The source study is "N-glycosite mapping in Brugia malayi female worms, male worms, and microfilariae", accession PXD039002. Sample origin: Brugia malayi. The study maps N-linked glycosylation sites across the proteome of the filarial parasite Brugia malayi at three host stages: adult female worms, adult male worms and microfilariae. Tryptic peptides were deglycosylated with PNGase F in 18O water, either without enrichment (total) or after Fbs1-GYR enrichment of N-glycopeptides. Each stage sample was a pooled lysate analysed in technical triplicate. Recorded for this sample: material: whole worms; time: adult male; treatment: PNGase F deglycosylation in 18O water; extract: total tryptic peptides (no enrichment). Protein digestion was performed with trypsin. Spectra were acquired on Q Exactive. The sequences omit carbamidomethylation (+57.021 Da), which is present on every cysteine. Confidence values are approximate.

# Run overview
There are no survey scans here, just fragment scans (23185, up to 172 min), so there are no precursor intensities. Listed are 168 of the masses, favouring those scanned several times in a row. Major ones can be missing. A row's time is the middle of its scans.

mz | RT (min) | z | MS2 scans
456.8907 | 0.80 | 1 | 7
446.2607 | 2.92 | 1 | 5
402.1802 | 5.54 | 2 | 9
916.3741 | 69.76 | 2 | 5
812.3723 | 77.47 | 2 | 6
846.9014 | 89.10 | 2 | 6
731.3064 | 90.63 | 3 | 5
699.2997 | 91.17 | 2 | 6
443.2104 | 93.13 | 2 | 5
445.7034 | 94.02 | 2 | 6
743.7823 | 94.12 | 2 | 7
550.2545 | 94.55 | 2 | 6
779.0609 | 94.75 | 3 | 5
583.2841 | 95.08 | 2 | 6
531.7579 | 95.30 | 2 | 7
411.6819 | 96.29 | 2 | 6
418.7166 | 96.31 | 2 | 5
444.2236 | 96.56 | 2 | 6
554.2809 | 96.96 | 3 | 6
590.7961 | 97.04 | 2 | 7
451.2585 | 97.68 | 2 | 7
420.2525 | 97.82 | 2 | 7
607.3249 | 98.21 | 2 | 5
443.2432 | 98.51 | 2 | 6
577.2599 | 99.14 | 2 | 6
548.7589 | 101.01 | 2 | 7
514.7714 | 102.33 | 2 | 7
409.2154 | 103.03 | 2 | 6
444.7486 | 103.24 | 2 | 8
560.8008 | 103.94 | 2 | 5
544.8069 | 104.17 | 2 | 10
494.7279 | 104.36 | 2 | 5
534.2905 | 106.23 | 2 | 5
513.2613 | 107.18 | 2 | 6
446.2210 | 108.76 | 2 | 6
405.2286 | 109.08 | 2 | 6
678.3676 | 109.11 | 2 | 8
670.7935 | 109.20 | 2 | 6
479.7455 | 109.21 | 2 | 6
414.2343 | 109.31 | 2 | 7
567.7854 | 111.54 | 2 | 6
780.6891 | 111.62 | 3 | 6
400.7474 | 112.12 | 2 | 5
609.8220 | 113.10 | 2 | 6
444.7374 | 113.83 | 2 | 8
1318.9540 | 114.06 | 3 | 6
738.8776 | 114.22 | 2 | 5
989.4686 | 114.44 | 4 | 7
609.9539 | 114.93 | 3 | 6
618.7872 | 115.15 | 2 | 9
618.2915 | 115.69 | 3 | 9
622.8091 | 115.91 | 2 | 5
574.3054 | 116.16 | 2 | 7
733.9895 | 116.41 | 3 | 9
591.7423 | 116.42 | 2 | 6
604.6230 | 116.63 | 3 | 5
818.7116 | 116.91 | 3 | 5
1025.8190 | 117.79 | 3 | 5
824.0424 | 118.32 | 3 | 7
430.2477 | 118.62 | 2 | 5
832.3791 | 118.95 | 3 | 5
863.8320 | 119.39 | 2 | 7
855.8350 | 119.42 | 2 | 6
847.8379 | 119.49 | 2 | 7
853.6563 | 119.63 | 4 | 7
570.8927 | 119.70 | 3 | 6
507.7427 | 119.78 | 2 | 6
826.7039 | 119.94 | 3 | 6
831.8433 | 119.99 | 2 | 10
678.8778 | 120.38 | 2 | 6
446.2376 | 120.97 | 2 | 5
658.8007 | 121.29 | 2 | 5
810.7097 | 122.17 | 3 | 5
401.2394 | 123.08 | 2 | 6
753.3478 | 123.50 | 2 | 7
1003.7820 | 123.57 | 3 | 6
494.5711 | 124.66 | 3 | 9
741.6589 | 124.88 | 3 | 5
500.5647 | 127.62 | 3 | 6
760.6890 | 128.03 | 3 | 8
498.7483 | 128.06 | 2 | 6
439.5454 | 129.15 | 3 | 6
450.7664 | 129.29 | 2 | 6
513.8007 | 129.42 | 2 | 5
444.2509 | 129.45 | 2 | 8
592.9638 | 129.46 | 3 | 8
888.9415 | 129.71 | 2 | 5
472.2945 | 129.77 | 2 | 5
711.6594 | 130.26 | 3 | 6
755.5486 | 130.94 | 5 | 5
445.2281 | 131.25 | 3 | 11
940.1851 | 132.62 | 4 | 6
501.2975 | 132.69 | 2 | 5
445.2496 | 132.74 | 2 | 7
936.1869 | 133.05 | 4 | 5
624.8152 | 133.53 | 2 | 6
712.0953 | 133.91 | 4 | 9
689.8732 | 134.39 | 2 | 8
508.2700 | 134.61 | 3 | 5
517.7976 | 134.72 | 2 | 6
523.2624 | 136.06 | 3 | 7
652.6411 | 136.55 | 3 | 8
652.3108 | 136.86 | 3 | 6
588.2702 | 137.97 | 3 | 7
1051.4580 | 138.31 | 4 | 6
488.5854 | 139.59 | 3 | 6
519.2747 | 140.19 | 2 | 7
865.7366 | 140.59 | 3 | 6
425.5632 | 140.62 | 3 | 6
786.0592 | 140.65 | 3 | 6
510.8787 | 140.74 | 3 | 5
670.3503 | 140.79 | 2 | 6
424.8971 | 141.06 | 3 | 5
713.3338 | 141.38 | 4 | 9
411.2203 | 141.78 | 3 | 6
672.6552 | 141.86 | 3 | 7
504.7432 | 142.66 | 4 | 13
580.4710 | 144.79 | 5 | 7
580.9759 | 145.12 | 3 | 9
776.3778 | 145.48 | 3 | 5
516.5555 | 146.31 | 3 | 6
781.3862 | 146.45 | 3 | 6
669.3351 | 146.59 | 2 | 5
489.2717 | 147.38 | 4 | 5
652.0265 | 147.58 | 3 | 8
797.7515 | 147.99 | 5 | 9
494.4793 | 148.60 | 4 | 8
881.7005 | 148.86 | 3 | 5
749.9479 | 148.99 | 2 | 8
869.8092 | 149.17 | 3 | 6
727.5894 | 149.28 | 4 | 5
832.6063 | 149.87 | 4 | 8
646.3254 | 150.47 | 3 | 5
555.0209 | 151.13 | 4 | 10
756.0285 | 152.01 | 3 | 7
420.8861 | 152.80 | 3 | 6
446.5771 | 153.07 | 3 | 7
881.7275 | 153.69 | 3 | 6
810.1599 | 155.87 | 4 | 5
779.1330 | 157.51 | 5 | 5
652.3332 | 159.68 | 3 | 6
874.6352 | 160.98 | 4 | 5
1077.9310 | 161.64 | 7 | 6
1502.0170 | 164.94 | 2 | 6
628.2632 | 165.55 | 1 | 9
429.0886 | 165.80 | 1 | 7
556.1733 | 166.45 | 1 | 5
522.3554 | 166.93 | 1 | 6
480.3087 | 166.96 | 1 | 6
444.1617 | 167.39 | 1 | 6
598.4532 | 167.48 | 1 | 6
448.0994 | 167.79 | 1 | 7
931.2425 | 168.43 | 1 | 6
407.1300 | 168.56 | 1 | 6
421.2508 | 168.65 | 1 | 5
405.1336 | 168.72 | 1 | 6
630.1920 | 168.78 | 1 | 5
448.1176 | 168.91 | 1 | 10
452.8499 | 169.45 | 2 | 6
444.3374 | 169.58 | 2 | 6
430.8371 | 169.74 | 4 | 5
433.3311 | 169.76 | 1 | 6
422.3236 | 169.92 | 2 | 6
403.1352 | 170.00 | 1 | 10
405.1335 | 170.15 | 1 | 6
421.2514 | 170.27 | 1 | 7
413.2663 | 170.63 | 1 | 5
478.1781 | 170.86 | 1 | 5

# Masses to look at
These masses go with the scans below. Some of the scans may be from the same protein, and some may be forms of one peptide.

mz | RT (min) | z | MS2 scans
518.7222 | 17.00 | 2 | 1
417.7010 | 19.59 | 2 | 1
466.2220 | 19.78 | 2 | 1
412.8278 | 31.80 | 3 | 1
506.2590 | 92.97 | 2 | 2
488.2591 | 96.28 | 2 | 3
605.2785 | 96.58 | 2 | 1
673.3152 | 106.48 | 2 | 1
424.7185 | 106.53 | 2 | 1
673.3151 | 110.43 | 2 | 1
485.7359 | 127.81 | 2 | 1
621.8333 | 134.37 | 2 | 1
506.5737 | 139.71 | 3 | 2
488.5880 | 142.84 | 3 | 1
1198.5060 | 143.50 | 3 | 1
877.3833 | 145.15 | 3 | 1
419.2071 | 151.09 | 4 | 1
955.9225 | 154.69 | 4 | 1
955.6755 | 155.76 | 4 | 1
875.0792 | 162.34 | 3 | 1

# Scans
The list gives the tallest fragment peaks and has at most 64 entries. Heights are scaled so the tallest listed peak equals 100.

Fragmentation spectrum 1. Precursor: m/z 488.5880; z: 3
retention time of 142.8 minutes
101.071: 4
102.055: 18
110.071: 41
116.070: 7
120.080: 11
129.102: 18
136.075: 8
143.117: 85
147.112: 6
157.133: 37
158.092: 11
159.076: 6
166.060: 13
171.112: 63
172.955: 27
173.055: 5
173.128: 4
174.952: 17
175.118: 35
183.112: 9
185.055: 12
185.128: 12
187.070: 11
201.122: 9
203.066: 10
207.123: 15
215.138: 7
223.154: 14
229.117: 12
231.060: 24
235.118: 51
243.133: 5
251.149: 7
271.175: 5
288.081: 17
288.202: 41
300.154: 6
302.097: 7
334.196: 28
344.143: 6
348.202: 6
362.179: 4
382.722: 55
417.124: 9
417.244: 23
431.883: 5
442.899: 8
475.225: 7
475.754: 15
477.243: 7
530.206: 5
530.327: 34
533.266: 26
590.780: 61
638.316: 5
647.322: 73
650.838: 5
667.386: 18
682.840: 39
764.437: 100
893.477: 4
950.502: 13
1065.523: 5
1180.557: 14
Ranking:
1) VALDDGEPHIELR, 0.99
Protein: BMA-UFD-3 (Bma-ufd-3, A0A0H5SJX3)
Annotated peaks:
* 764.437 = y6
* 143.117 = a2
* 647.322 = y11++
* 171.112 = b2
* 590.780 = y10++
* 382.722 = y6++
* 235.118 = internal PH
* 110.071 = H immonium
* 288.202 = y2
* 682.840 = y12++
* 157.133 = internal AL-CO
* 175.118 = y1
* 530.327 = y4
* 334.196 = y5++
* 533.266 = y9++
* 231.060 = internal DD
* 417.244 = y3
* 667.386 = y5
* 102.055 = E immonium
* 288.081 = internal DDG
* 207.123 = internal PH-CO
* 475.754 = y8++
* 223.154 = internal HI-CO
* 1180.557 = y10
* 950.502 = y8
* 229.117 = internal LD
* 185.128 = internal AL
* 187.070 = internal GE
* 158.092 = y1-NH3
* 203.066 = internal DD-CO
* 417.124 = internal DDGE
* 201.122 = internal LD-CO
* 251.149 = internal HI
* 302.097 = internal DGE
* 477.243 = internal EPHI
* 215.138 = internal IE-CO
* 348.202 = internal PHI
* 300.154 = internal ALD
* 344.143 = internal LDD
* 159.076 = internal GE-CO
* 1065.523 = y9
* 431.883 = y11+++
* 173.055 = internal DG
* 243.133 = internal IE
* 638.316 = y11-H2O++
* 271.175 = y2-NH3
* 893.477 = y7

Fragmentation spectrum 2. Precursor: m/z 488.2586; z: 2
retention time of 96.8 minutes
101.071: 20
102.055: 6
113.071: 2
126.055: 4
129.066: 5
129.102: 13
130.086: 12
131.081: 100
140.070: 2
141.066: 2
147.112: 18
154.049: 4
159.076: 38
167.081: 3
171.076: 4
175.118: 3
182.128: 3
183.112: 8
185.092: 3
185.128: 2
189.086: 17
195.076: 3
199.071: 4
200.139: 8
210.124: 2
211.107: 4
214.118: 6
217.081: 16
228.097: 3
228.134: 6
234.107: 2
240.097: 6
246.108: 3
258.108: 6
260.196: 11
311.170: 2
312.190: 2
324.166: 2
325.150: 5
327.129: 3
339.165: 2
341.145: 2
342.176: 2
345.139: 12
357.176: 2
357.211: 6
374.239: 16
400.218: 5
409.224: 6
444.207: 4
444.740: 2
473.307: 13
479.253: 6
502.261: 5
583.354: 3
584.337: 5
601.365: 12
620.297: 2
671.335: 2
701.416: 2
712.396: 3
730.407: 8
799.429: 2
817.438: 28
Ranking:
1) SASEQVNLK, 0.99
Protein: Cystatin cpi-2 (cpi-2, A0A0K0IP23)
Annotated peaks:
* 131.081 = a2
* 159.076 = b2
* 817.438 = y7
* 101.071 = Q immonium
* 147.112 = y1
* 189.086 = internal SE-CO
* 374.239 = y3
* 217.081 = internal SE
* 129.102 = y1-H2O
* 473.307 = y4
* 345.139 = internal SEQ
* 130.086 = y1-NH3
* 601.365 = y5
* 260.196 = y2
* 200.139 = internal QV-CO
* 730.407 = y6
* 240.097 = internal EQ-H2O
* 214.118 = internal VN
* 479.253 = precursor-H2O++
* 409.224 = y7++
* 228.134 = internal QV
* 357.211 = y3-NH3
* 258.108 = internal EQ
* 102.055 = E immonium
* 400.218 = y7-H2O++
* 584.337 = y5-NH3
* 444.207 = internal SEQV
* 199.071 = internal SE-H2O
* 246.108 = b3
* 327.129 = internal SEQ-H2O
* 712.396 = y6-H2O
* 228.097 = b3-H2O
* 342.176 = internal QVN
* 799.429 = y7-H2O
* 357.176 = internal EQV
* 444.740 = y8++
* 339.165 = internal EQV-H2O
* 141.066 = b2-H2O

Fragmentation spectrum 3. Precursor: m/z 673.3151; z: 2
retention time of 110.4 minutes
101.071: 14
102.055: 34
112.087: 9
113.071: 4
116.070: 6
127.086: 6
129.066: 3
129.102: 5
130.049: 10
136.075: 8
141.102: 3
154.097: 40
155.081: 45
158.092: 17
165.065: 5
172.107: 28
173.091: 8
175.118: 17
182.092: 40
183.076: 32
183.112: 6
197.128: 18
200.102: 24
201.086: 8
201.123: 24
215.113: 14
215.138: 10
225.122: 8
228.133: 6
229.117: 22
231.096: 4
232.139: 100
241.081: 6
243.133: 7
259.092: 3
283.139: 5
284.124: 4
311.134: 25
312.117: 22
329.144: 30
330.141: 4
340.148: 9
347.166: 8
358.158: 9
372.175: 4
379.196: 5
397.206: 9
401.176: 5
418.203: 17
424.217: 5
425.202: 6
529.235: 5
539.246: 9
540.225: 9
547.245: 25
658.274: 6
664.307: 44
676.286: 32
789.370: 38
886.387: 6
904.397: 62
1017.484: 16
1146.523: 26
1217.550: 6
Ranking:
1) QAEATETNEPQK, 0.90
Protein: Uncharacterized protein (Bm10420, A0A4E9FL57)
Annotated peaks:
* 664.307 = precursor-H2O++
* 182.092 = b2-H2O
* 102.055 = E immonium
* 183.076 = b2-NH3
* 329.144 = b3
* 172.107 = a2
* 1146.523 = y10
* 311.134 = b3-H2O
* 200.102 = b2
* 312.117 = b3-NH3
* 1017.484 = y9
* 101.071 = a1
* 1217.550 = y11
* 129.102 = y1-H2O

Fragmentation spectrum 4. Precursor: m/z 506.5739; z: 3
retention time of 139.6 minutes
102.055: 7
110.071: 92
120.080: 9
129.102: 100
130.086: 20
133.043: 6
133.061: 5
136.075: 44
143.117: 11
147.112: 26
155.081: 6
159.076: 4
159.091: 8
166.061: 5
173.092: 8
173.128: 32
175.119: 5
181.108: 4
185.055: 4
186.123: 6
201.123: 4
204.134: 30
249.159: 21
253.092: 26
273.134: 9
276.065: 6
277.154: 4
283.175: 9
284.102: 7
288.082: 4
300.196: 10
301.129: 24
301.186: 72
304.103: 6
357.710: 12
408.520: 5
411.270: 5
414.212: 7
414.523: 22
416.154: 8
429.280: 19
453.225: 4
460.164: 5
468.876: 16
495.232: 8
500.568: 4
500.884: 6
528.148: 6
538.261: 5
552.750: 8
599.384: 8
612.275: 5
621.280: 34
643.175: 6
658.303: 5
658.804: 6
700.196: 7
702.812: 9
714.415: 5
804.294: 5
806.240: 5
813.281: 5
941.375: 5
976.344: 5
Ranking:
1) IYHDCDDGIKPGK, 0.99
Protein: BMA-TTR-51 (bma-ttr-51, A0A0K0JFV0)
Annotated peaks:
* 129.102 = y1-H2O
* 110.071 = H immonium
* 301.186 = y3
* 136.075 = Y immonium
* 621.280 = y11++
* 204.134 = y2
* 253.092 = internal HD
* 147.112 = y1
* 301.129 = internal YH
* 414.523 = y11+++
* 249.159 = a2
* 130.086 = y1-NH3
* 429.280 = y4
* 468.876 = y12+++
* 357.710 = y7++
* 300.196 = y6++
* 283.175 = y3-H2O
* 702.812 = y12++
* 273.134 = internal YH-CO
* 416.154 = internal YHD
* 552.750 = y10++
* 599.384 = y6
* 414.212 = b3
* 528.148 = internal HDCD
* 276.065 = internal DC
* 133.043 = C(cam) immonium
* 186.123 = y2-H2O
* 155.081 = internal PG
* 804.294 = b6
* 612.275 = y11-H2O++
* 460.164 = b7++
* 976.344 = b8
* 411.270 = y4-H2O
* 714.415 = y7
* 500.568 = precursor-H2O+++
* 277.154 = b2
* 288.082 = internal DDG

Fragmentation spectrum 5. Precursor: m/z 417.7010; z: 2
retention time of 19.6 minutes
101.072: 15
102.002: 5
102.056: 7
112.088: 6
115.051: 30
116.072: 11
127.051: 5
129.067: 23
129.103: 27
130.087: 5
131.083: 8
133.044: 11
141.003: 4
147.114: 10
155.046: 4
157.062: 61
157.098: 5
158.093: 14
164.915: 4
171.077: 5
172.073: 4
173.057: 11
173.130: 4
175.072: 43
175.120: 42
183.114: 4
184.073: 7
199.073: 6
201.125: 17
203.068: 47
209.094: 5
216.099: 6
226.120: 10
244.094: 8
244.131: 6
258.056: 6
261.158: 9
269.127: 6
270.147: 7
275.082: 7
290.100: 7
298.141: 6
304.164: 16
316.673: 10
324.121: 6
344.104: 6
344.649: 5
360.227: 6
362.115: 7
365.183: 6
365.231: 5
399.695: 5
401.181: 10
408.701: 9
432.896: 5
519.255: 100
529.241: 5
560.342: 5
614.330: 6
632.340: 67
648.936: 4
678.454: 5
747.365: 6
Ranking:
1) SDLTNER, 0.80
Protein: small monomeric GTPase (Bma-ral-1, A0A7I4KLU1), if the peptide is right
Annotated peaks:
* 519.255 = y4
* 632.340 = y5
* 203.068 = b2
* 175.072 = a2
* 175.120 = y1
* 304.164 = y2
* 158.093 = y1-NH3
* 316.673 = y5++
* 401.181 = y3-NH3
* 408.701 = precursor-H2O++
* 244.094 = internal NE
* 102.056 = E immonium
* 747.365 = y6
* 365.183 = y6-H2O++
* 216.099 = internal TN
* 112.088 = R-NH3 immonium
* 298.141 = b3-H2O
* 614.330 = y5-H2O

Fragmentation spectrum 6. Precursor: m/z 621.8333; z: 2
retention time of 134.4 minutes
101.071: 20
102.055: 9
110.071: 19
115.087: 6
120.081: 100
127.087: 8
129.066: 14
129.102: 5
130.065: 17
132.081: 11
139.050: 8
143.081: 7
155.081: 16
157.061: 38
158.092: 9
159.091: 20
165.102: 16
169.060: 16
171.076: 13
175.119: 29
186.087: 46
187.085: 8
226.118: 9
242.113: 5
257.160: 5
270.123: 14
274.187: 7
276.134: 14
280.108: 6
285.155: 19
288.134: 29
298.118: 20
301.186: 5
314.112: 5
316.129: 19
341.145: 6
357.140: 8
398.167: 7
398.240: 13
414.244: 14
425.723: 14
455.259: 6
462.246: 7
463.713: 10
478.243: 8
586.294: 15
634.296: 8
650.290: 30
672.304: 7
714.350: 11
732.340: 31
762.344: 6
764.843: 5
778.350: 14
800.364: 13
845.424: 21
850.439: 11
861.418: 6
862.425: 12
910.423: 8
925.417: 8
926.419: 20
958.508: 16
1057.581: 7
Ranking:
1) GQVLLGGWQER, 0.99
Protein: Cystatin cpi-2 (cpi-2, A0A0K0IP23)
Annotated peaks:
* 186.087 = b2
* 732.340 = y6
* 175.119 = y1
* 845.424 = y7
* 101.071 = Q immonium
* 159.091 = W immonium
* 285.155 = b3
* 958.508 = y8
* 169.060 = b2-NH3
* 398.240 = b4
* 158.092 = a2
* 102.055 = E immonium
* 1057.581 = y9
* 257.160 = a3
Probable second peptide in the scan: EWFQGDGM(+15.99)VR (2+, m/z 620.77): y2 274.187, b2 316.129, y4 478.243, y6 650.290, y7 778.350, y8 925.417

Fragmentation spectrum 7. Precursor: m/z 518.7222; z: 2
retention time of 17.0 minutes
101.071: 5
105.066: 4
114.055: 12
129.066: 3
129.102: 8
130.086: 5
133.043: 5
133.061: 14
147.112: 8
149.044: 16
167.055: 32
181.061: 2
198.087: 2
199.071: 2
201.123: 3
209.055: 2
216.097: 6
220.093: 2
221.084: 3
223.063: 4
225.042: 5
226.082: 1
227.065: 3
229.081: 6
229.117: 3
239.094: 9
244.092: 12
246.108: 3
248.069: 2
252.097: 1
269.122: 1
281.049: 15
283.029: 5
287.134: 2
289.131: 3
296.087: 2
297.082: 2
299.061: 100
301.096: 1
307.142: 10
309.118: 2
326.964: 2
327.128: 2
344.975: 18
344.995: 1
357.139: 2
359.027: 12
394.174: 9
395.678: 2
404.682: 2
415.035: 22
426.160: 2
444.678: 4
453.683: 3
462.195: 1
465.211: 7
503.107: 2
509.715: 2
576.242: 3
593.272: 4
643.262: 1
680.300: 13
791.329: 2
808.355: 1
Ranking:
1) (+42.01)-ADQSQASCK, 0.99
Protein: Small ubiquitin-related modifier (bma-smo-1, A0A1P6BLT8)
Annotated peaks:
* 680.300 = y6
* 114.055 = b1
* 307.142 = y2
* 394.174 = y3
* 147.112 = y1
* 129.102 = y1-H2O
* 465.211 = y4
* 229.081 = b2
* 133.043 = C(cam) immonium
* 130.086 = y1-NH3
* 101.071 = Q immonium
* 593.272 = y5
* 576.242 = y5-NH3
* 453.683 = y8-NH3++
* 289.131 = y2-H2O
* 395.678 = y7-H2O++
* 357.139 = b3
* 509.715 = precursor-H2O++
* 426.160 = b4-H2O
* 791.329 = y7-NH3
* 404.682 = y7++
* 287.134 = internal SQA
* 269.122 = internal SQA-H2O
* 643.262 = b6
* 462.195 = y8++
* 808.355 = y7

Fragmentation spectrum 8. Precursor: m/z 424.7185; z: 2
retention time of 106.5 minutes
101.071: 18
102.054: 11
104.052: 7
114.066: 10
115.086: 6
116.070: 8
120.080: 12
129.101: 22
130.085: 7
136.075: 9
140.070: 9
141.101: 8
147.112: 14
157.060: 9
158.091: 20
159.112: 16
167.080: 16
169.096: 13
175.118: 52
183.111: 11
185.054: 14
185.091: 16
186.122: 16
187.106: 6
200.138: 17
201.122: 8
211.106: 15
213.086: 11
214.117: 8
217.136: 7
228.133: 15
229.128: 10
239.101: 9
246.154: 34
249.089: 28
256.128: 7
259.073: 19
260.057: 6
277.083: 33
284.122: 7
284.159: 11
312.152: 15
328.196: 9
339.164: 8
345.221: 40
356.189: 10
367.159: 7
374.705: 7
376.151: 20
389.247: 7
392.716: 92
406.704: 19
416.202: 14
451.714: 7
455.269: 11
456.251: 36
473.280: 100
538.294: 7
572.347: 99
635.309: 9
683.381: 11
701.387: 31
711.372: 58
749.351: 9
Ranking:
1) M(+15.99)EVQVAR, 0.99
Protein: Cystatin cpi-2 (cpi-2, A0A0K0IP23)
Annotated peaks:
* 473.280 = y4
* 572.347 = y5
* 392.716 = precursor-CH4SO++
* 175.118 = y1
* 345.221 = y3
* 456.251 = y4-NH3
* 246.154 = y2
* 277.083 = b2
* 701.387 = y6
* 249.089 = a2
* 376.151 = b3
* 158.091 = y1-NH3
* 259.073 = b2-H2O
* 101.071 = Q immonium
* 200.138 = internal VQ-CO
* 312.152 = b3-CH4SO
* 228.133 = internal VQ
* 416.202 = precursor-NH3++
* 455.269 = y4-H2O
* 683.381 = y6-H2O
* 102.054 = E immonium
* 213.086 = b2-CH4SO
* 229.128 = y2-NH3
* 328.196 = y3-NH3
* 104.052 = M immonium

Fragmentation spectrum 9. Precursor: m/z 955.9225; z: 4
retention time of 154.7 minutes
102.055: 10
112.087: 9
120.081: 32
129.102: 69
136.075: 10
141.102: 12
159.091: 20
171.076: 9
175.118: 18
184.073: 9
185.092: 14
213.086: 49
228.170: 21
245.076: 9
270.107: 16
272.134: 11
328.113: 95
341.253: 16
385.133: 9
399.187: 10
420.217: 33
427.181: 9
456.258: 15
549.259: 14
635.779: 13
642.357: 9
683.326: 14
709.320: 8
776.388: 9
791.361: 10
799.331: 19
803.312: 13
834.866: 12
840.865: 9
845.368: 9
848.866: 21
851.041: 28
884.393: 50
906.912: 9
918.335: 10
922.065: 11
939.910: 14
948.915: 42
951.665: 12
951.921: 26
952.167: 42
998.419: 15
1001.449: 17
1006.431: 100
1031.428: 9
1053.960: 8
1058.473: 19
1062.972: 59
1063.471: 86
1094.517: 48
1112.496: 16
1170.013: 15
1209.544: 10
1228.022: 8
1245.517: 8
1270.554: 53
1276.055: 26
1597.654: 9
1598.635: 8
Ranking:
1) VKLWDEDDGPDPDDVLDEGETDRN(+0.98)GNFNLEGSTR, 0.98
Protein: BMA-TTR-51 (bma-ttr-51, A0A0K0JFV0)
Annotated peaks:
* 1006.431 = y18++
* 328.113 = internal DPD
* 1063.471 = y19++ 13C
* 1062.972 = y19++
* 1270.554 = b11
* 884.393 = y16++
* 213.086 = internal PD
* 1094.517 = y10
* 948.915 = y17++
* 952.167 = precursor-NH3++++ 13C2
* 420.217 = y4
* 120.081 = F immonium
* 851.041 = y23+++
* 951.921 = precursor-NH3++++ 13C
* 1276.055 = y23++
* 848.866 = b15++
* 228.170 = b2
* 159.091 = W immonium
* 799.331 = b14++
* 1058.473 = b9
* 175.118 = y1
* 1001.449 = b8
* 341.253 = b3
* 1112.496 = y20++
* 270.107 = internal DGP
* 1170.013 = y21++
* 939.910 = y17-H2O++
* 549.259 = y5
* 185.092 = internal PD-CO
* 683.326 = y12++
* 635.779 = b11++
* 951.665 = precursor-NH3++++
* 272.134 = internal DR
* 791.361 = y14++
* 102.055 = E immonium
* 1209.544 = y11
* 1597.654 = b14
* 776.388 = y7
* 642.357 = b5
* 245.076 = internal DE
* 112.087 = R-NH3 immonium
* 427.181 = internal PDDV
* 385.133 = internal DDGP
* 1053.960 = y19-H2O++

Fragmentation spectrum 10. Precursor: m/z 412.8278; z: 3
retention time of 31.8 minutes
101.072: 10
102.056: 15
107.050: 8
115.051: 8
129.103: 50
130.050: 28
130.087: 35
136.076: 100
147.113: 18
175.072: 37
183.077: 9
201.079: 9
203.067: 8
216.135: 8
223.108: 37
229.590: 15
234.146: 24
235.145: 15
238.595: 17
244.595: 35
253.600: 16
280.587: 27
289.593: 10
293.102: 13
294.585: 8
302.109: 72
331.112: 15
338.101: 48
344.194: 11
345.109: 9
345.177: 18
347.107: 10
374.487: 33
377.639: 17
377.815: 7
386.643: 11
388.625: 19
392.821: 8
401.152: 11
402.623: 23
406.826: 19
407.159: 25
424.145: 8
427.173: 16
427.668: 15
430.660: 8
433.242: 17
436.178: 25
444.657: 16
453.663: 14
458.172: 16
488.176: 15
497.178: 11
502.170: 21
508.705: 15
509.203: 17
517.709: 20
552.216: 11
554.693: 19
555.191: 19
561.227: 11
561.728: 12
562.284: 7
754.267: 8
Ranking: unknown

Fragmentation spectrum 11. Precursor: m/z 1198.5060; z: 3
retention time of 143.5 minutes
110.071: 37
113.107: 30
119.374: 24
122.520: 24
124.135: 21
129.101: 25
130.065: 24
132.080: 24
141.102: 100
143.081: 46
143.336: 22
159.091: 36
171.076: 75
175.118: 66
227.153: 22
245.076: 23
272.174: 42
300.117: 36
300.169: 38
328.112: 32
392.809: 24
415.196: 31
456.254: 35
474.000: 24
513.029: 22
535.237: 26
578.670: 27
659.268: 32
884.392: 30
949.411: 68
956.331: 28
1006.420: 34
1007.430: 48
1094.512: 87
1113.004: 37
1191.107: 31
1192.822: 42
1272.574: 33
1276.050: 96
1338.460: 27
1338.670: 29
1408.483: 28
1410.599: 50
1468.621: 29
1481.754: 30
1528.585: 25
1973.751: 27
Compared with scan 9, the neutral mass is about 227.16 Da lighter. Recurring here: scan 9's y1, y10, y16++, y18++ and y23++. Shifted by that mass: that scan's b5 to 415.196 (b3 here).
Ranking:
1) LWDEDDGPDPDDVLDEGETDRN(+0.98)GNFNLEGSTR, 0.85
Protein: BMA-TTR-51 (bma-ttr-51, A0A0K0JFV0)
Annotated peaks:
* 1276.050 = y23++
* 1094.512 = y10
* 175.118 = y1
* 1410.599 = y26++
* 1192.822 = precursor-NH3+++
* 272.174 = a2
* 300.169 = b2
* 159.091 = W immonium
* 1006.420 = y18++
* 659.268 = b5
* 328.112 = internal DPD
* 415.196 = b3
* 884.392 = y16++

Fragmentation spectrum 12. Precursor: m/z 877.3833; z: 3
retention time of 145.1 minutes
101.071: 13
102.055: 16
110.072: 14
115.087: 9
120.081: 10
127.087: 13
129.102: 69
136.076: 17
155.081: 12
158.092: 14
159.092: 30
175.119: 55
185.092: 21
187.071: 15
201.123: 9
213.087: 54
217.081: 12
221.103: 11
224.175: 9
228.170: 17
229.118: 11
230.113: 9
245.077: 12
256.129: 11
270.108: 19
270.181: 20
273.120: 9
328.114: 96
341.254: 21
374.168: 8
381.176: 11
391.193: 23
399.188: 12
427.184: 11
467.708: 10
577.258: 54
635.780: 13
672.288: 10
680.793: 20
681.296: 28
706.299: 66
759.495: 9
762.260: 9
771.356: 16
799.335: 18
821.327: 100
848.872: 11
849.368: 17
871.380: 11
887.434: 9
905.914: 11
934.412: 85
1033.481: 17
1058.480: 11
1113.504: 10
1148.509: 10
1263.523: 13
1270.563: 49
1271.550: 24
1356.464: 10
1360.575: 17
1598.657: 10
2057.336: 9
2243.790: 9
Against scan 9, this peptide measures about 1190.53 Da lighter. Recurring here: that scan's b2, b3, b9, b11, b11++, b14++, b15++ and y1. Moved by the same mass, divided by the ion's charge: scan 9's y19++ to 467.708 (y8++ here), y23++ to 680.793 (y12++ here).
Ranking:
1) VKLWDEDDGPDPDDVLDEGETDR, 0.98
Protein: BMA-TTR-51 (bma-ttr-51, A0A0K0JFV0)
Annotated peaks:
* 821.327 = y7
* 328.114 = internal DPD
* 934.412 = y8
* 706.299 = y6
* 175.119 = y1
* 577.258 = y5
* 213.087 = internal PD
* 1270.563 = b11
* 159.092 = W immonium
* 681.296 = y12++ 13C
* 391.193 = y3
* 185.092 = internal PD-CO
* 341.254 = b3
* 680.793 = y12++
* 270.108 = internal DGP
* 799.335 = b14++
* 1033.481 = y9
* 228.170 = b2
* 849.368 = b15++ 13C
* 1360.575 = y12
* 102.055 = E immonium
* 187.071 = internal EG
* 158.092 = y1-NH3
* 127.087 = internal GP-CO
* 1263.523 = y11
* 635.780 = b11++
* 217.081 = internal TD
* 245.077 = internal DE
* 155.081 = internal GP
* 1058.480 = b9
* 848.872 = b15++
* 427.184 = internal PDDV
* 871.380 = precursor-H2O+++
* 229.118 = internal LD
* 467.708 = y8++
* 1148.509 = y10
* 672.288 = y12-NH3++
* 273.120 = y2-NH3
* 201.123 = internal LD-CO
* 374.168 = y3-NH3

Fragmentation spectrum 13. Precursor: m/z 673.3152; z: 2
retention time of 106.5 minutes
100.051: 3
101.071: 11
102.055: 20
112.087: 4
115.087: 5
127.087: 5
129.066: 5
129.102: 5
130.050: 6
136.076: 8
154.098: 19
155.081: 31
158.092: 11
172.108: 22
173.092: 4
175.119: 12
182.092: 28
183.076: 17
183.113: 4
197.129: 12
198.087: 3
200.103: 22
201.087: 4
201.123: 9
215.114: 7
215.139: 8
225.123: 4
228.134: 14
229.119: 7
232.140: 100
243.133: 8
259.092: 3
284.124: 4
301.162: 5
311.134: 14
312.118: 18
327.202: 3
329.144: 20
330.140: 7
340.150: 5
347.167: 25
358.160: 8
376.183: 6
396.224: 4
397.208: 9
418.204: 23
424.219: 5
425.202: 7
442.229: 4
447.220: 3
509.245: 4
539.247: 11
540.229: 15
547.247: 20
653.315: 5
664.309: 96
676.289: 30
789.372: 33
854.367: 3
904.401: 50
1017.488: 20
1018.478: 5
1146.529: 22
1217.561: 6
Same precursor as scan 3, but 4 min earlier. The peaks in common include scan 3's b2, b3, y9, y10 and y11.
Ranking:
1) QAEATETNEPQK, 0.90
Protein: Uncharacterized protein (Bm10420, A0A4E9FL57)
Annotated peaks:
* 664.309 = precursor-H2O++
* 182.092 = b2-H2O
* 172.108 = a2
* 200.103 = b2
* 1146.529 = y10
* 102.055 = E immonium
* 1017.488 = y9
* 329.144 = b3
* 312.118 = b3-NH3
* 183.076 = b2-NH3
* 311.134 = b3-H2O
* 101.071 = a1
* 1217.561 = y11
* 129.102 = y1-H2O
* 509.245 = y9++

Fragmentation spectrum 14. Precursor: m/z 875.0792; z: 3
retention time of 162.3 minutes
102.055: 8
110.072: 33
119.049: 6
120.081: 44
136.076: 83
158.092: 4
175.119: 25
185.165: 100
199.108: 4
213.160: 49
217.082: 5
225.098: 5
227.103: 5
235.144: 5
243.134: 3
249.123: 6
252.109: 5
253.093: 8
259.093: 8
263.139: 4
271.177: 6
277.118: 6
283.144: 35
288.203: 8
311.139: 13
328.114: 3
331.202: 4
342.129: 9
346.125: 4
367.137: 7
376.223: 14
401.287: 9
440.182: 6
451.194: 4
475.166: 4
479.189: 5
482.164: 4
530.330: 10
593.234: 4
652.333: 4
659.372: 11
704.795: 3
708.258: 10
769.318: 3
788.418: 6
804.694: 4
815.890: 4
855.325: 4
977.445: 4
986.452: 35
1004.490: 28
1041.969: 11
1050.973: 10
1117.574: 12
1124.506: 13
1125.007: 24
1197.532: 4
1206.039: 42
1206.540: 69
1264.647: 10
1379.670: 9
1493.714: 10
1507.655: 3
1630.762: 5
Ranking:
1) LVYFEPEDHNDFIESEEEILR, 0.99
Protein: pantothenate kinase (Bma-pnk-1, A0A1I9G4R9)
Annotated peaks:
* 185.165 = a2
* 136.076 = Y immonium
* 1206.540 = y19++ 13C
* 213.160 = b2
* 120.081 = F immonium
* 1206.039 = y19++
* 283.144 = internal YF-CO
* 986.452 = y16++
* 110.072 = H immonium
* 1004.490 = y8
* 175.119 = y1
* 1125.007 = y18++ 13C
* 376.223 = b3
* 311.139 = internal YF
* 1124.506 = y18++
* 1117.574 = y9
* 659.372 = y5
* 1041.969 = y17-H2O++
* 1493.714 = y12
* 1050.973 = y17++
* 1264.647 = y10
* 708.258 = internal PEDHND
* 530.330 = y4
* 1379.670 = y11
* 342.129 = internal PED
* 401.287 = y3
* 288.203 = y2
* 102.055 = E immonium
* 253.093 = internal DH
* 259.093 = internal EE
* 367.137 = internal DHN
* 788.418 = y6
* 440.182 = internal YFE
* 271.177 = y2-NH3
* 249.123 = internal FE-CO
* 277.118 = internal FE
* 252.109 = internal HN
* 217.082 = internal ES
* 225.098 = internal DH-CO
* 227.103 = internal EP
* 235.144 = internal VY-CO
* 1630.762 = y13
* 479.189 = internal PEDH
* 263.139 = internal VY
* 652.333 = b5
* 199.108 = internal EP-CO
* 158.092 = y1-NH3
* 977.445 = y16-H2O++
* 1197.532 = y19-NH3++
* 815.890 = y13++
* 346.125 = internal ESE
* 482.164 = internal DHND
* 593.234 = internal PEDHN
* 475.166 = internal ESEE
* 328.114 = internal ESE-H2O
* 243.134 = internal IE

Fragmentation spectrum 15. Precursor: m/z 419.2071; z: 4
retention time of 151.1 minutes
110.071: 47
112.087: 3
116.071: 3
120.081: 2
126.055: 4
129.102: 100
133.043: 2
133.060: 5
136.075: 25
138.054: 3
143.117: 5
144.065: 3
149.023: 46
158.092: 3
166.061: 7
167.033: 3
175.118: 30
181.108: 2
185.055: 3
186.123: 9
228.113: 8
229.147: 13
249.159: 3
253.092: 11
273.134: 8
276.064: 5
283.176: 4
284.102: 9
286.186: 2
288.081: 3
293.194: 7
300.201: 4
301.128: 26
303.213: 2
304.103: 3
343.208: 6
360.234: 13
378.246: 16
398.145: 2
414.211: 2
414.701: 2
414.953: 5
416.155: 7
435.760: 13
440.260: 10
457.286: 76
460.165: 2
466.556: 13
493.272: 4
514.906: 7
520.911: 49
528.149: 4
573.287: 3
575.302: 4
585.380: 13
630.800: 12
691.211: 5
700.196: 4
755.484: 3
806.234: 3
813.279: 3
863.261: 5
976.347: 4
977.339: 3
Compared with scan 4, the neutral mass is about 156.10 Da heavier. The peaks in common include scan 4's b3, b7++ and b8. Shifted by that mass: that scan's y1 to 303.213 (y2 here), y2 to 360.234 (y3 here), y3 to 457.286 (y4 here), y4 to 585.380 (y5 here), y6 to 755.484 (y7 here).
Ranking:
1) IYHDCDDGIKPGKR, 0.99
Protein: BMA-TTR-51 (bma-ttr-51, A0A0K0JFV0)
Annotated peaks:
* 457.286 = y4
* 520.911 = y13+++
* 110.071 = H immonium
* 175.118 = y1
* 301.128 = internal YH
* 136.075 = Y immonium
* 378.246 = y7++
* 466.556 = y12+++
* 435.760 = y8++
* 585.380 = y5
* 229.147 = y4++
* 360.234 = y3
* 630.800 = y11++
* 253.092 = internal HD
* 440.260 = y4-NH3
* 186.123 = internal GK
* 273.134 = internal YH-CO
* 416.155 = internal YHD
* 293.194 = y5++
* 343.208 = y3-NH3
* 414.953 = precursor-NH3++++
* 276.064 = internal DC
* 976.347 = b8
* 493.272 = y9++
* 528.149 = internal HDCD
* 283.176 = internal KPG
* 249.159 = a2
* 573.287 = y10++
* 158.092 = y1-NH3
* 755.484 = y7
* 288.081 = internal DDG
* 112.087 = R-NH3 immonium
* 414.701 = precursor-H2O++++
* 133.043 = C(cam) immonium
* 460.165 = b7++
* 303.213 = y2
* 414.211 = b3
* 286.186 = y2-NH3

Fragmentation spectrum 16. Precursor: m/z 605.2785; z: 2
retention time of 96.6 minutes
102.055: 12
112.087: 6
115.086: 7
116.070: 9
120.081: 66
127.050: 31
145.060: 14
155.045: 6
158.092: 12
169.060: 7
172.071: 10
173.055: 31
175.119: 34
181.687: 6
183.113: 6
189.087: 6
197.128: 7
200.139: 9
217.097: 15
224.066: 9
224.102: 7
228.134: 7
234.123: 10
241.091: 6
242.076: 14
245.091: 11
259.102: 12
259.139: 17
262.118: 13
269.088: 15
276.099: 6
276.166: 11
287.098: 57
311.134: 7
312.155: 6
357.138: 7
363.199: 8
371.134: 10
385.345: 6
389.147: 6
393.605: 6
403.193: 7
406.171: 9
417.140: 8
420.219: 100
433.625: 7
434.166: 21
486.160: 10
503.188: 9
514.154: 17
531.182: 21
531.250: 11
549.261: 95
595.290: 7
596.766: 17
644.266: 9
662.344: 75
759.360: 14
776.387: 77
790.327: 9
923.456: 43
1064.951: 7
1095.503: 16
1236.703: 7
Against scan 9, this peptide measures about 2611.12 Da lighter. Shared peaks include that scan's y1, y4, y5 and y7.
Ranking:
1) N(+0.98)GNFNLEGSTR, 0.70
2) NGN(+0.98)FNLEGSTR, 0.25
Protein: BMA-TTR-51 (bma-ttr-51, A0A0K0JFV0)
Annotated peaks, assuming the first:
* 420.219 = y4
* 549.261 = y5
* 776.387 = y7
* 662.344 = y6
* 120.081 = F immonium
* 287.098 = b3
* 923.456 = y8
* 175.119 = y1
* 173.055 = b2
* 434.166 = b4
* 531.182 = b5-NH3
* 259.139 = y2-NH3
* 596.766 = precursor-NH3++
* 269.088 = b3-H2O
* 759.360 = y7-NH3
* 145.060 = a2
* 262.118 = internal NF
* 158.092 = y1-NH3
* 259.102 = a3
* 102.055 = E immonium
* 276.166 = y2
* 531.250 = y5-H2O
* 172.071 = internal GN
* 234.123 = internal NF-CO
* 644.266 = b6-NH3
* 790.327 = b7
* 200.139 = internal NL-CO
* 406.171 = a4
* 363.199 = y3
* 417.140 = b4-NH3
* 228.134 = internal NL
* 403.193 = y4-NH3
* 112.087 = R-NH3 immonium
* 155.045 = b2-H2O
* 189.087 = internal ST

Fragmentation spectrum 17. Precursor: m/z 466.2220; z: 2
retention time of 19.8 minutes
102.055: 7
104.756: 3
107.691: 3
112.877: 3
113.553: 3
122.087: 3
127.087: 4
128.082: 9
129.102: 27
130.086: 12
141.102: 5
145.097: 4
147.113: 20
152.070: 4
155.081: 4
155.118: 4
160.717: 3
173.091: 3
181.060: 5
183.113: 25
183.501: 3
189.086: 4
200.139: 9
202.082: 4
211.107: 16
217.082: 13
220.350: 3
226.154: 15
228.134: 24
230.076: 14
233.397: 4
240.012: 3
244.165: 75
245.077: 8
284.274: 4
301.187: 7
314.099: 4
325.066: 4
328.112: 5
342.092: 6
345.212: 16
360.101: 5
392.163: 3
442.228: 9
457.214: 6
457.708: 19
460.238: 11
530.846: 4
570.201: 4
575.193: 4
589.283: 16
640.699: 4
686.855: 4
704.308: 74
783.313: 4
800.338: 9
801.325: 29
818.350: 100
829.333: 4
Ranking:
1) INDEDTPK, 0.99
Protein: Small ubiquitin-related modifier (bma-smo-1, A0A1P6BLT8)
Annotated peaks:
* 818.350 = y7
* 244.165 = y2
* 704.308 = y6
* 801.325 = y7-NH3
* 129.102 = y1-H2O
* 228.134 = b2
* 147.113 = y1
* 457.708 = precursor-NH3++
* 345.212 = y3
* 589.283 = y5
* 211.107 = b2-NH3
* 226.154 = y2-H2O
* 230.076 = internal ND
* 217.082 = internal DT
* 130.086 = y1-NH3
* 460.238 = y4
* 800.338 = y7-H2O
* 442.228 = y4-H2O
* 200.139 = a2
* 245.077 = internal DE
* 102.055 = E immonium
* 342.092 = internal DED-H2O
* 457.214 = precursor-H2O++
* 360.101 = internal DED
* 202.082 = internal ND-CO
* 189.086 = internal DT-CO
* 570.201 = b5-NH3

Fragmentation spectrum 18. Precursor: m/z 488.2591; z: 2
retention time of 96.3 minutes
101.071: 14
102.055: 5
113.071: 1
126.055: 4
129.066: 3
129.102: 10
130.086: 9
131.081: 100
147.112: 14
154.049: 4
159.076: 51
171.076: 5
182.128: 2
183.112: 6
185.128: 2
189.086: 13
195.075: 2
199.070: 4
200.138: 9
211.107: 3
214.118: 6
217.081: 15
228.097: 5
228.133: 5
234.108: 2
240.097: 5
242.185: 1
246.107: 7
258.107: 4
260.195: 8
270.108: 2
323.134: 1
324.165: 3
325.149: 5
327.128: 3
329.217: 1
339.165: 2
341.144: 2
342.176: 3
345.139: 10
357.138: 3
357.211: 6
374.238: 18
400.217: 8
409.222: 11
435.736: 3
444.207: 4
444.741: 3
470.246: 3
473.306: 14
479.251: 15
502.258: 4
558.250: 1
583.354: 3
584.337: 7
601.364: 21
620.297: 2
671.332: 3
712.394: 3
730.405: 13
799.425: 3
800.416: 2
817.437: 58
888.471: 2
Same precursor as scan 2. Shared peaks include that scan's y2, y3, y4, y5, y6, y7, y7++ and y8++.
Ranking:
1) SASEQVNLK, 0.99
Protein: Cystatin cpi-2 (cpi-2, A0A0K0IP23)
Annotated peaks:
* 131.081 = a2
* 817.437 = y7
* 159.076 = b2
* 601.364 = y5
* 374.238 = y3
* 479.251 = precursor-H2O++
* 217.081 = internal SE
* 101.071 = Q immonium
* 473.306 = y4
* 147.112 = y1
* 189.086 = internal SE-CO
* 730.405 = y6
* 409.222 = y7++
* 129.102 = y1-H2O
* 345.139 = internal SEQ
* 130.086 = y1-NH3
* 200.138 = internal QV-CO
* 400.217 = y7-H2O++
* 260.195 = y2
* 246.107 = b3
* 584.337 = y5-NH3
* 214.118 = internal VN
* 357.211 = y3-NH3
* 240.097 = internal EQ-H2O
* 228.097 = b3-H2O
* 102.055 = E immonium
* 228.133 = internal QV
* 258.107 = internal EQ
* 199.070 = internal SE-H2O
* 444.207 = internal SEQV
* 342.176 = internal QVN
* 357.138 = b4-H2O
* 327.128 = internal SEQ-H2O
* 799.425 = y7-H2O
* 444.741 = y8++
* 435.736 = y8-H2O++
* 712.394 = y6-H2O
* 888.471 = y8
* 800.416 = y7-NH3
* 242.185 = y2-H2O

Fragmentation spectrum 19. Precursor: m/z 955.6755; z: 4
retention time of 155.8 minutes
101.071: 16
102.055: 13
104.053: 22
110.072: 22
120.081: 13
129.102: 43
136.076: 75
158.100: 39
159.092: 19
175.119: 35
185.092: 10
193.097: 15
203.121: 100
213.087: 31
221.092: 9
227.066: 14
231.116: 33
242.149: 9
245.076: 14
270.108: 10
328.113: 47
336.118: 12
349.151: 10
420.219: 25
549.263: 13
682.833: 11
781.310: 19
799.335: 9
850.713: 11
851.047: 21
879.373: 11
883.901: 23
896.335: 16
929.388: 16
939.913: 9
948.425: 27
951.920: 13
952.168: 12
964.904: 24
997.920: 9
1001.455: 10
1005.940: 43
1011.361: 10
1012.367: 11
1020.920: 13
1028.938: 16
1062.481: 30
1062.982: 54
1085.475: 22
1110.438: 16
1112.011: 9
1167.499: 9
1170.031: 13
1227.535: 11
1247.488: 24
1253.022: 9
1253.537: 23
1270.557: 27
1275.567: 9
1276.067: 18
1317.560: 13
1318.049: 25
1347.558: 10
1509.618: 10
Compared with scan 9, this peptide measures about 0.99 Da lighter. Shared peaks include that scan's b8, b11, b14++, y1, y4 and y5. Shifted by that mass, divided by the ion's charge: scan 9's y12++ to 682.833, y16++ to 883.901, y17++ to 948.425, y18++ to 1005.940, y19++ to 1062.481.
Ranking:
1) VKLWDEDDGPDPDDVLDEGETDRNGNFNLEGSTR, 0.90
Protein: BMA-TTR-51 (bma-ttr-51, A0A0K0JFV0)
Annotated peaks:
* 1062.982 = y19++ 13C
* 328.113 = internal DPD
* 1005.940 = y18++
* 175.119 = y1
* 1062.481 = y19++
* 1270.557 = b11
* 948.425 = y17++
* 420.219 = y4
* 883.901 = y16++
* 1253.537 = b11-NH3
* 851.047 = y23+++ 13C
* 159.092 = W immonium
* 1276.067 = y23++ 13C
* 549.263 = y5
* 120.081 = F immonium
* 102.055 = E immonium
* 682.833 = y12++
* 850.713 = y23+++
* 270.108 = internal DGP
* 1001.455 = b8
* 1112.011 = y20++
* 1275.567 = y23++
* 799.335 = b14++
* 939.913 = y17-NH3++
Probable second peptide in the scan: MVEDGYLQAGYQYVHVDDCWMER (3+, m/z 955.41): b2 231.116, y5 781.310, y6 896.335, y7 1011.361, y8 1110.438, b11 1227.535, y9 1247.488, y11 1509.618

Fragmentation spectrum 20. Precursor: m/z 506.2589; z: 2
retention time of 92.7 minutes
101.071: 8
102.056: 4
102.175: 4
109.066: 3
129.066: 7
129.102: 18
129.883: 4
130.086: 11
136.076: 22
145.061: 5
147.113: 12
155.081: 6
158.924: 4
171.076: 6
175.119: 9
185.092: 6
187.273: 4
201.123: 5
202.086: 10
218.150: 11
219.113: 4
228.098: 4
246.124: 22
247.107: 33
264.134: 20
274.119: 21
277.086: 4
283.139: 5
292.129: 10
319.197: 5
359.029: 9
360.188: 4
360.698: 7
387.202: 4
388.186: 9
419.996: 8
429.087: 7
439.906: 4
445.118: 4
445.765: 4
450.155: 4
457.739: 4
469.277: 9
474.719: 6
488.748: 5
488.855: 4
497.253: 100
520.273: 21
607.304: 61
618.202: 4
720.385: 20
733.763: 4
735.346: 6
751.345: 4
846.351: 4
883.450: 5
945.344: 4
Ranking:
1) QYISGGSTAK, 0.99
Protein: BMA-TTR-51 (bma-ttr-51, A0A0K0JFV0)
Annotated peaks:
* 497.253 = precursor-H2O++
* 607.304 = y7
* 136.076 = Y immonium
* 520.273 = y6
* 274.119 = b2-H2O
* 720.385 = y8
* 264.134 = a2
* 129.102 = y1-H2O
* 147.113 = y1
* 130.086 = y1-NH3
* 218.150 = y2
* 292.129 = b2
* 388.186 = b3-NH3
* 101.071 = a1
* 360.698 = y8++
* 883.450 = y9
* 319.197 = y3
* 201.123 = y2-NH3
* 145.061 = internal SG
* 387.202 = b3-H2O

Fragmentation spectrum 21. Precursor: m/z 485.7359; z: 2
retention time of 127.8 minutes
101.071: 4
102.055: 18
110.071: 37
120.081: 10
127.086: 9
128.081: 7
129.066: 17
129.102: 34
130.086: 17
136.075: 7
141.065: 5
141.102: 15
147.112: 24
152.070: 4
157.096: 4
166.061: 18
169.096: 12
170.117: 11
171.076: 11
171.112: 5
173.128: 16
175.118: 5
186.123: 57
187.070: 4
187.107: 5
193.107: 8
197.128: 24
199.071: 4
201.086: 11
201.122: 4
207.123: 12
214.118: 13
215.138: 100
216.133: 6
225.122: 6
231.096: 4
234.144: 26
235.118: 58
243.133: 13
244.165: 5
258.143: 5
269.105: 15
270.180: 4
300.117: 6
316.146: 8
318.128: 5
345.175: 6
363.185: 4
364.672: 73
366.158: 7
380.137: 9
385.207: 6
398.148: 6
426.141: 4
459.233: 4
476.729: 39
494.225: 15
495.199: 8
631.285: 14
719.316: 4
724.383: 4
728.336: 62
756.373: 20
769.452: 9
Ranking:
1) EIPHMESK, 0.99
Protein: Cystatin cpi-2 (cpi-2, A0A0K0IP23)
Annotated peaks:
* 215.138 = a2
* 364.672 = y6++
* 728.336 = y6
* 235.118 = internal PH
* 476.729 = precursor-H2O++
* 110.071 = H immonium
* 129.102 = y1-H2O
* 234.144 = y2
* 147.112 = y1
* 102.055 = a1
* 130.086 = y1-NH3
* 494.225 = y4
* 269.105 = internal HM
* 631.285 = y5
* 243.133 = b2
* 207.123 = internal PH-CO
* 380.137 = internal HME-H2O
* 316.146 = y5++
* 495.199 = internal PHME
* 366.158 = internal PHM
* 345.175 = y3-H2O
* 225.122 = b2-H2O
* 216.133 = y2-H2O
* 398.148 = internal HME
* 459.233 = b4-H2O
* 363.185 = y3
* 719.316 = b6-H2O

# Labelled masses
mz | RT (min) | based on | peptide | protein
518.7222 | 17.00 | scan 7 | (+42.01)-ADQSQASCK | bma-smo-1
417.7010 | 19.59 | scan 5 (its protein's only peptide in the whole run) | SDLTNER (uncertain) | Bma-ral-1, if the peptide is right (rests on one peptide)
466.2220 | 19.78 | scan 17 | INDEDTPK | bma-smo-1
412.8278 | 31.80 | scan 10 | unknown | -
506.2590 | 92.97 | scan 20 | QYISGGSTAK | bma-ttr-51
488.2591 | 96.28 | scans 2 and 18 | SASEQVNLK | cpi-2
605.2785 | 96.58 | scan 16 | N(+0.98)GNFNLEGSTR (site uncertain) | bma-ttr-51
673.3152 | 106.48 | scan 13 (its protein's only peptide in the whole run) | QAEATETNEPQK | Uncharacterized protein (A0A4E9FL57) (rests on one peptide)
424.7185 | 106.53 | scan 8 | M(+15.99)EVQVAR | cpi-2
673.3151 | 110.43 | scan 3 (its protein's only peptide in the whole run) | QAEATETNEPQK | Uncharacterized protein (A0A4E9FL57) (rests on one peptide)
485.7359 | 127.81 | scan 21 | EIPHMESK | cpi-2
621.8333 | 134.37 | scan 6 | GQVLLGGWQER | cpi-2
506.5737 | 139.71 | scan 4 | IYHDCDDGIKPGK | bma-ttr-51
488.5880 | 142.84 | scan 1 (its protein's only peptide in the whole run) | VALDDGEPHIELR | Bma-ufd-3 (rests on one peptide)
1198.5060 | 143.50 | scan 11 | LWDEDDGPDPDDVLDEGETDRN(+0.98)GNFNLEGSTR | bma-ttr-51
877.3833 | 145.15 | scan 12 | VKLWDEDDGPDPDDVLDEGETDR | bma-ttr-51
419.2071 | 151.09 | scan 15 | IYHDCDDGIKPGKR | bma-ttr-51
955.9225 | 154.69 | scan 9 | VKLWDEDDGPDPDDVLDEGETDRN(+0.98)GNFNLEGSTR | bma-ttr-51
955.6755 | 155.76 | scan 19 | VKLWDEDDGPDPDDVLDEGETDRNGNFNLEGSTR | bma-ttr-51
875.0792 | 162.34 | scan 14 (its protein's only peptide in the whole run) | LVYFEPEDHNDFIESEEEILR | Bma-pnk-1 (rests on one peptide)

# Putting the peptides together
- Scans 2, 6, 8, 18 and 21: 4 peptides of Cystatin cpi-2 (cpi-2, A0A0K0IP23). These scans cover residues 31-38, 44-54, 102-108 and 114-122 of its 161 residues.
- Scans 4, 9, 11, 12, 15, 16, 19 and 20: 7 peptides of BMA-TTR-51 (bma-ttr-51, A0A0K0JFV0). These scans cover residues 41-74, 85-98 and 107-116 of its 138 residues.
- Scans 7 and 17: 2 peptides of Small ubiquitin-related modifier (bma-smo-1, A0A1P6BLT8). These scans cover residues 2-10 and 79-86 of its 109 residues.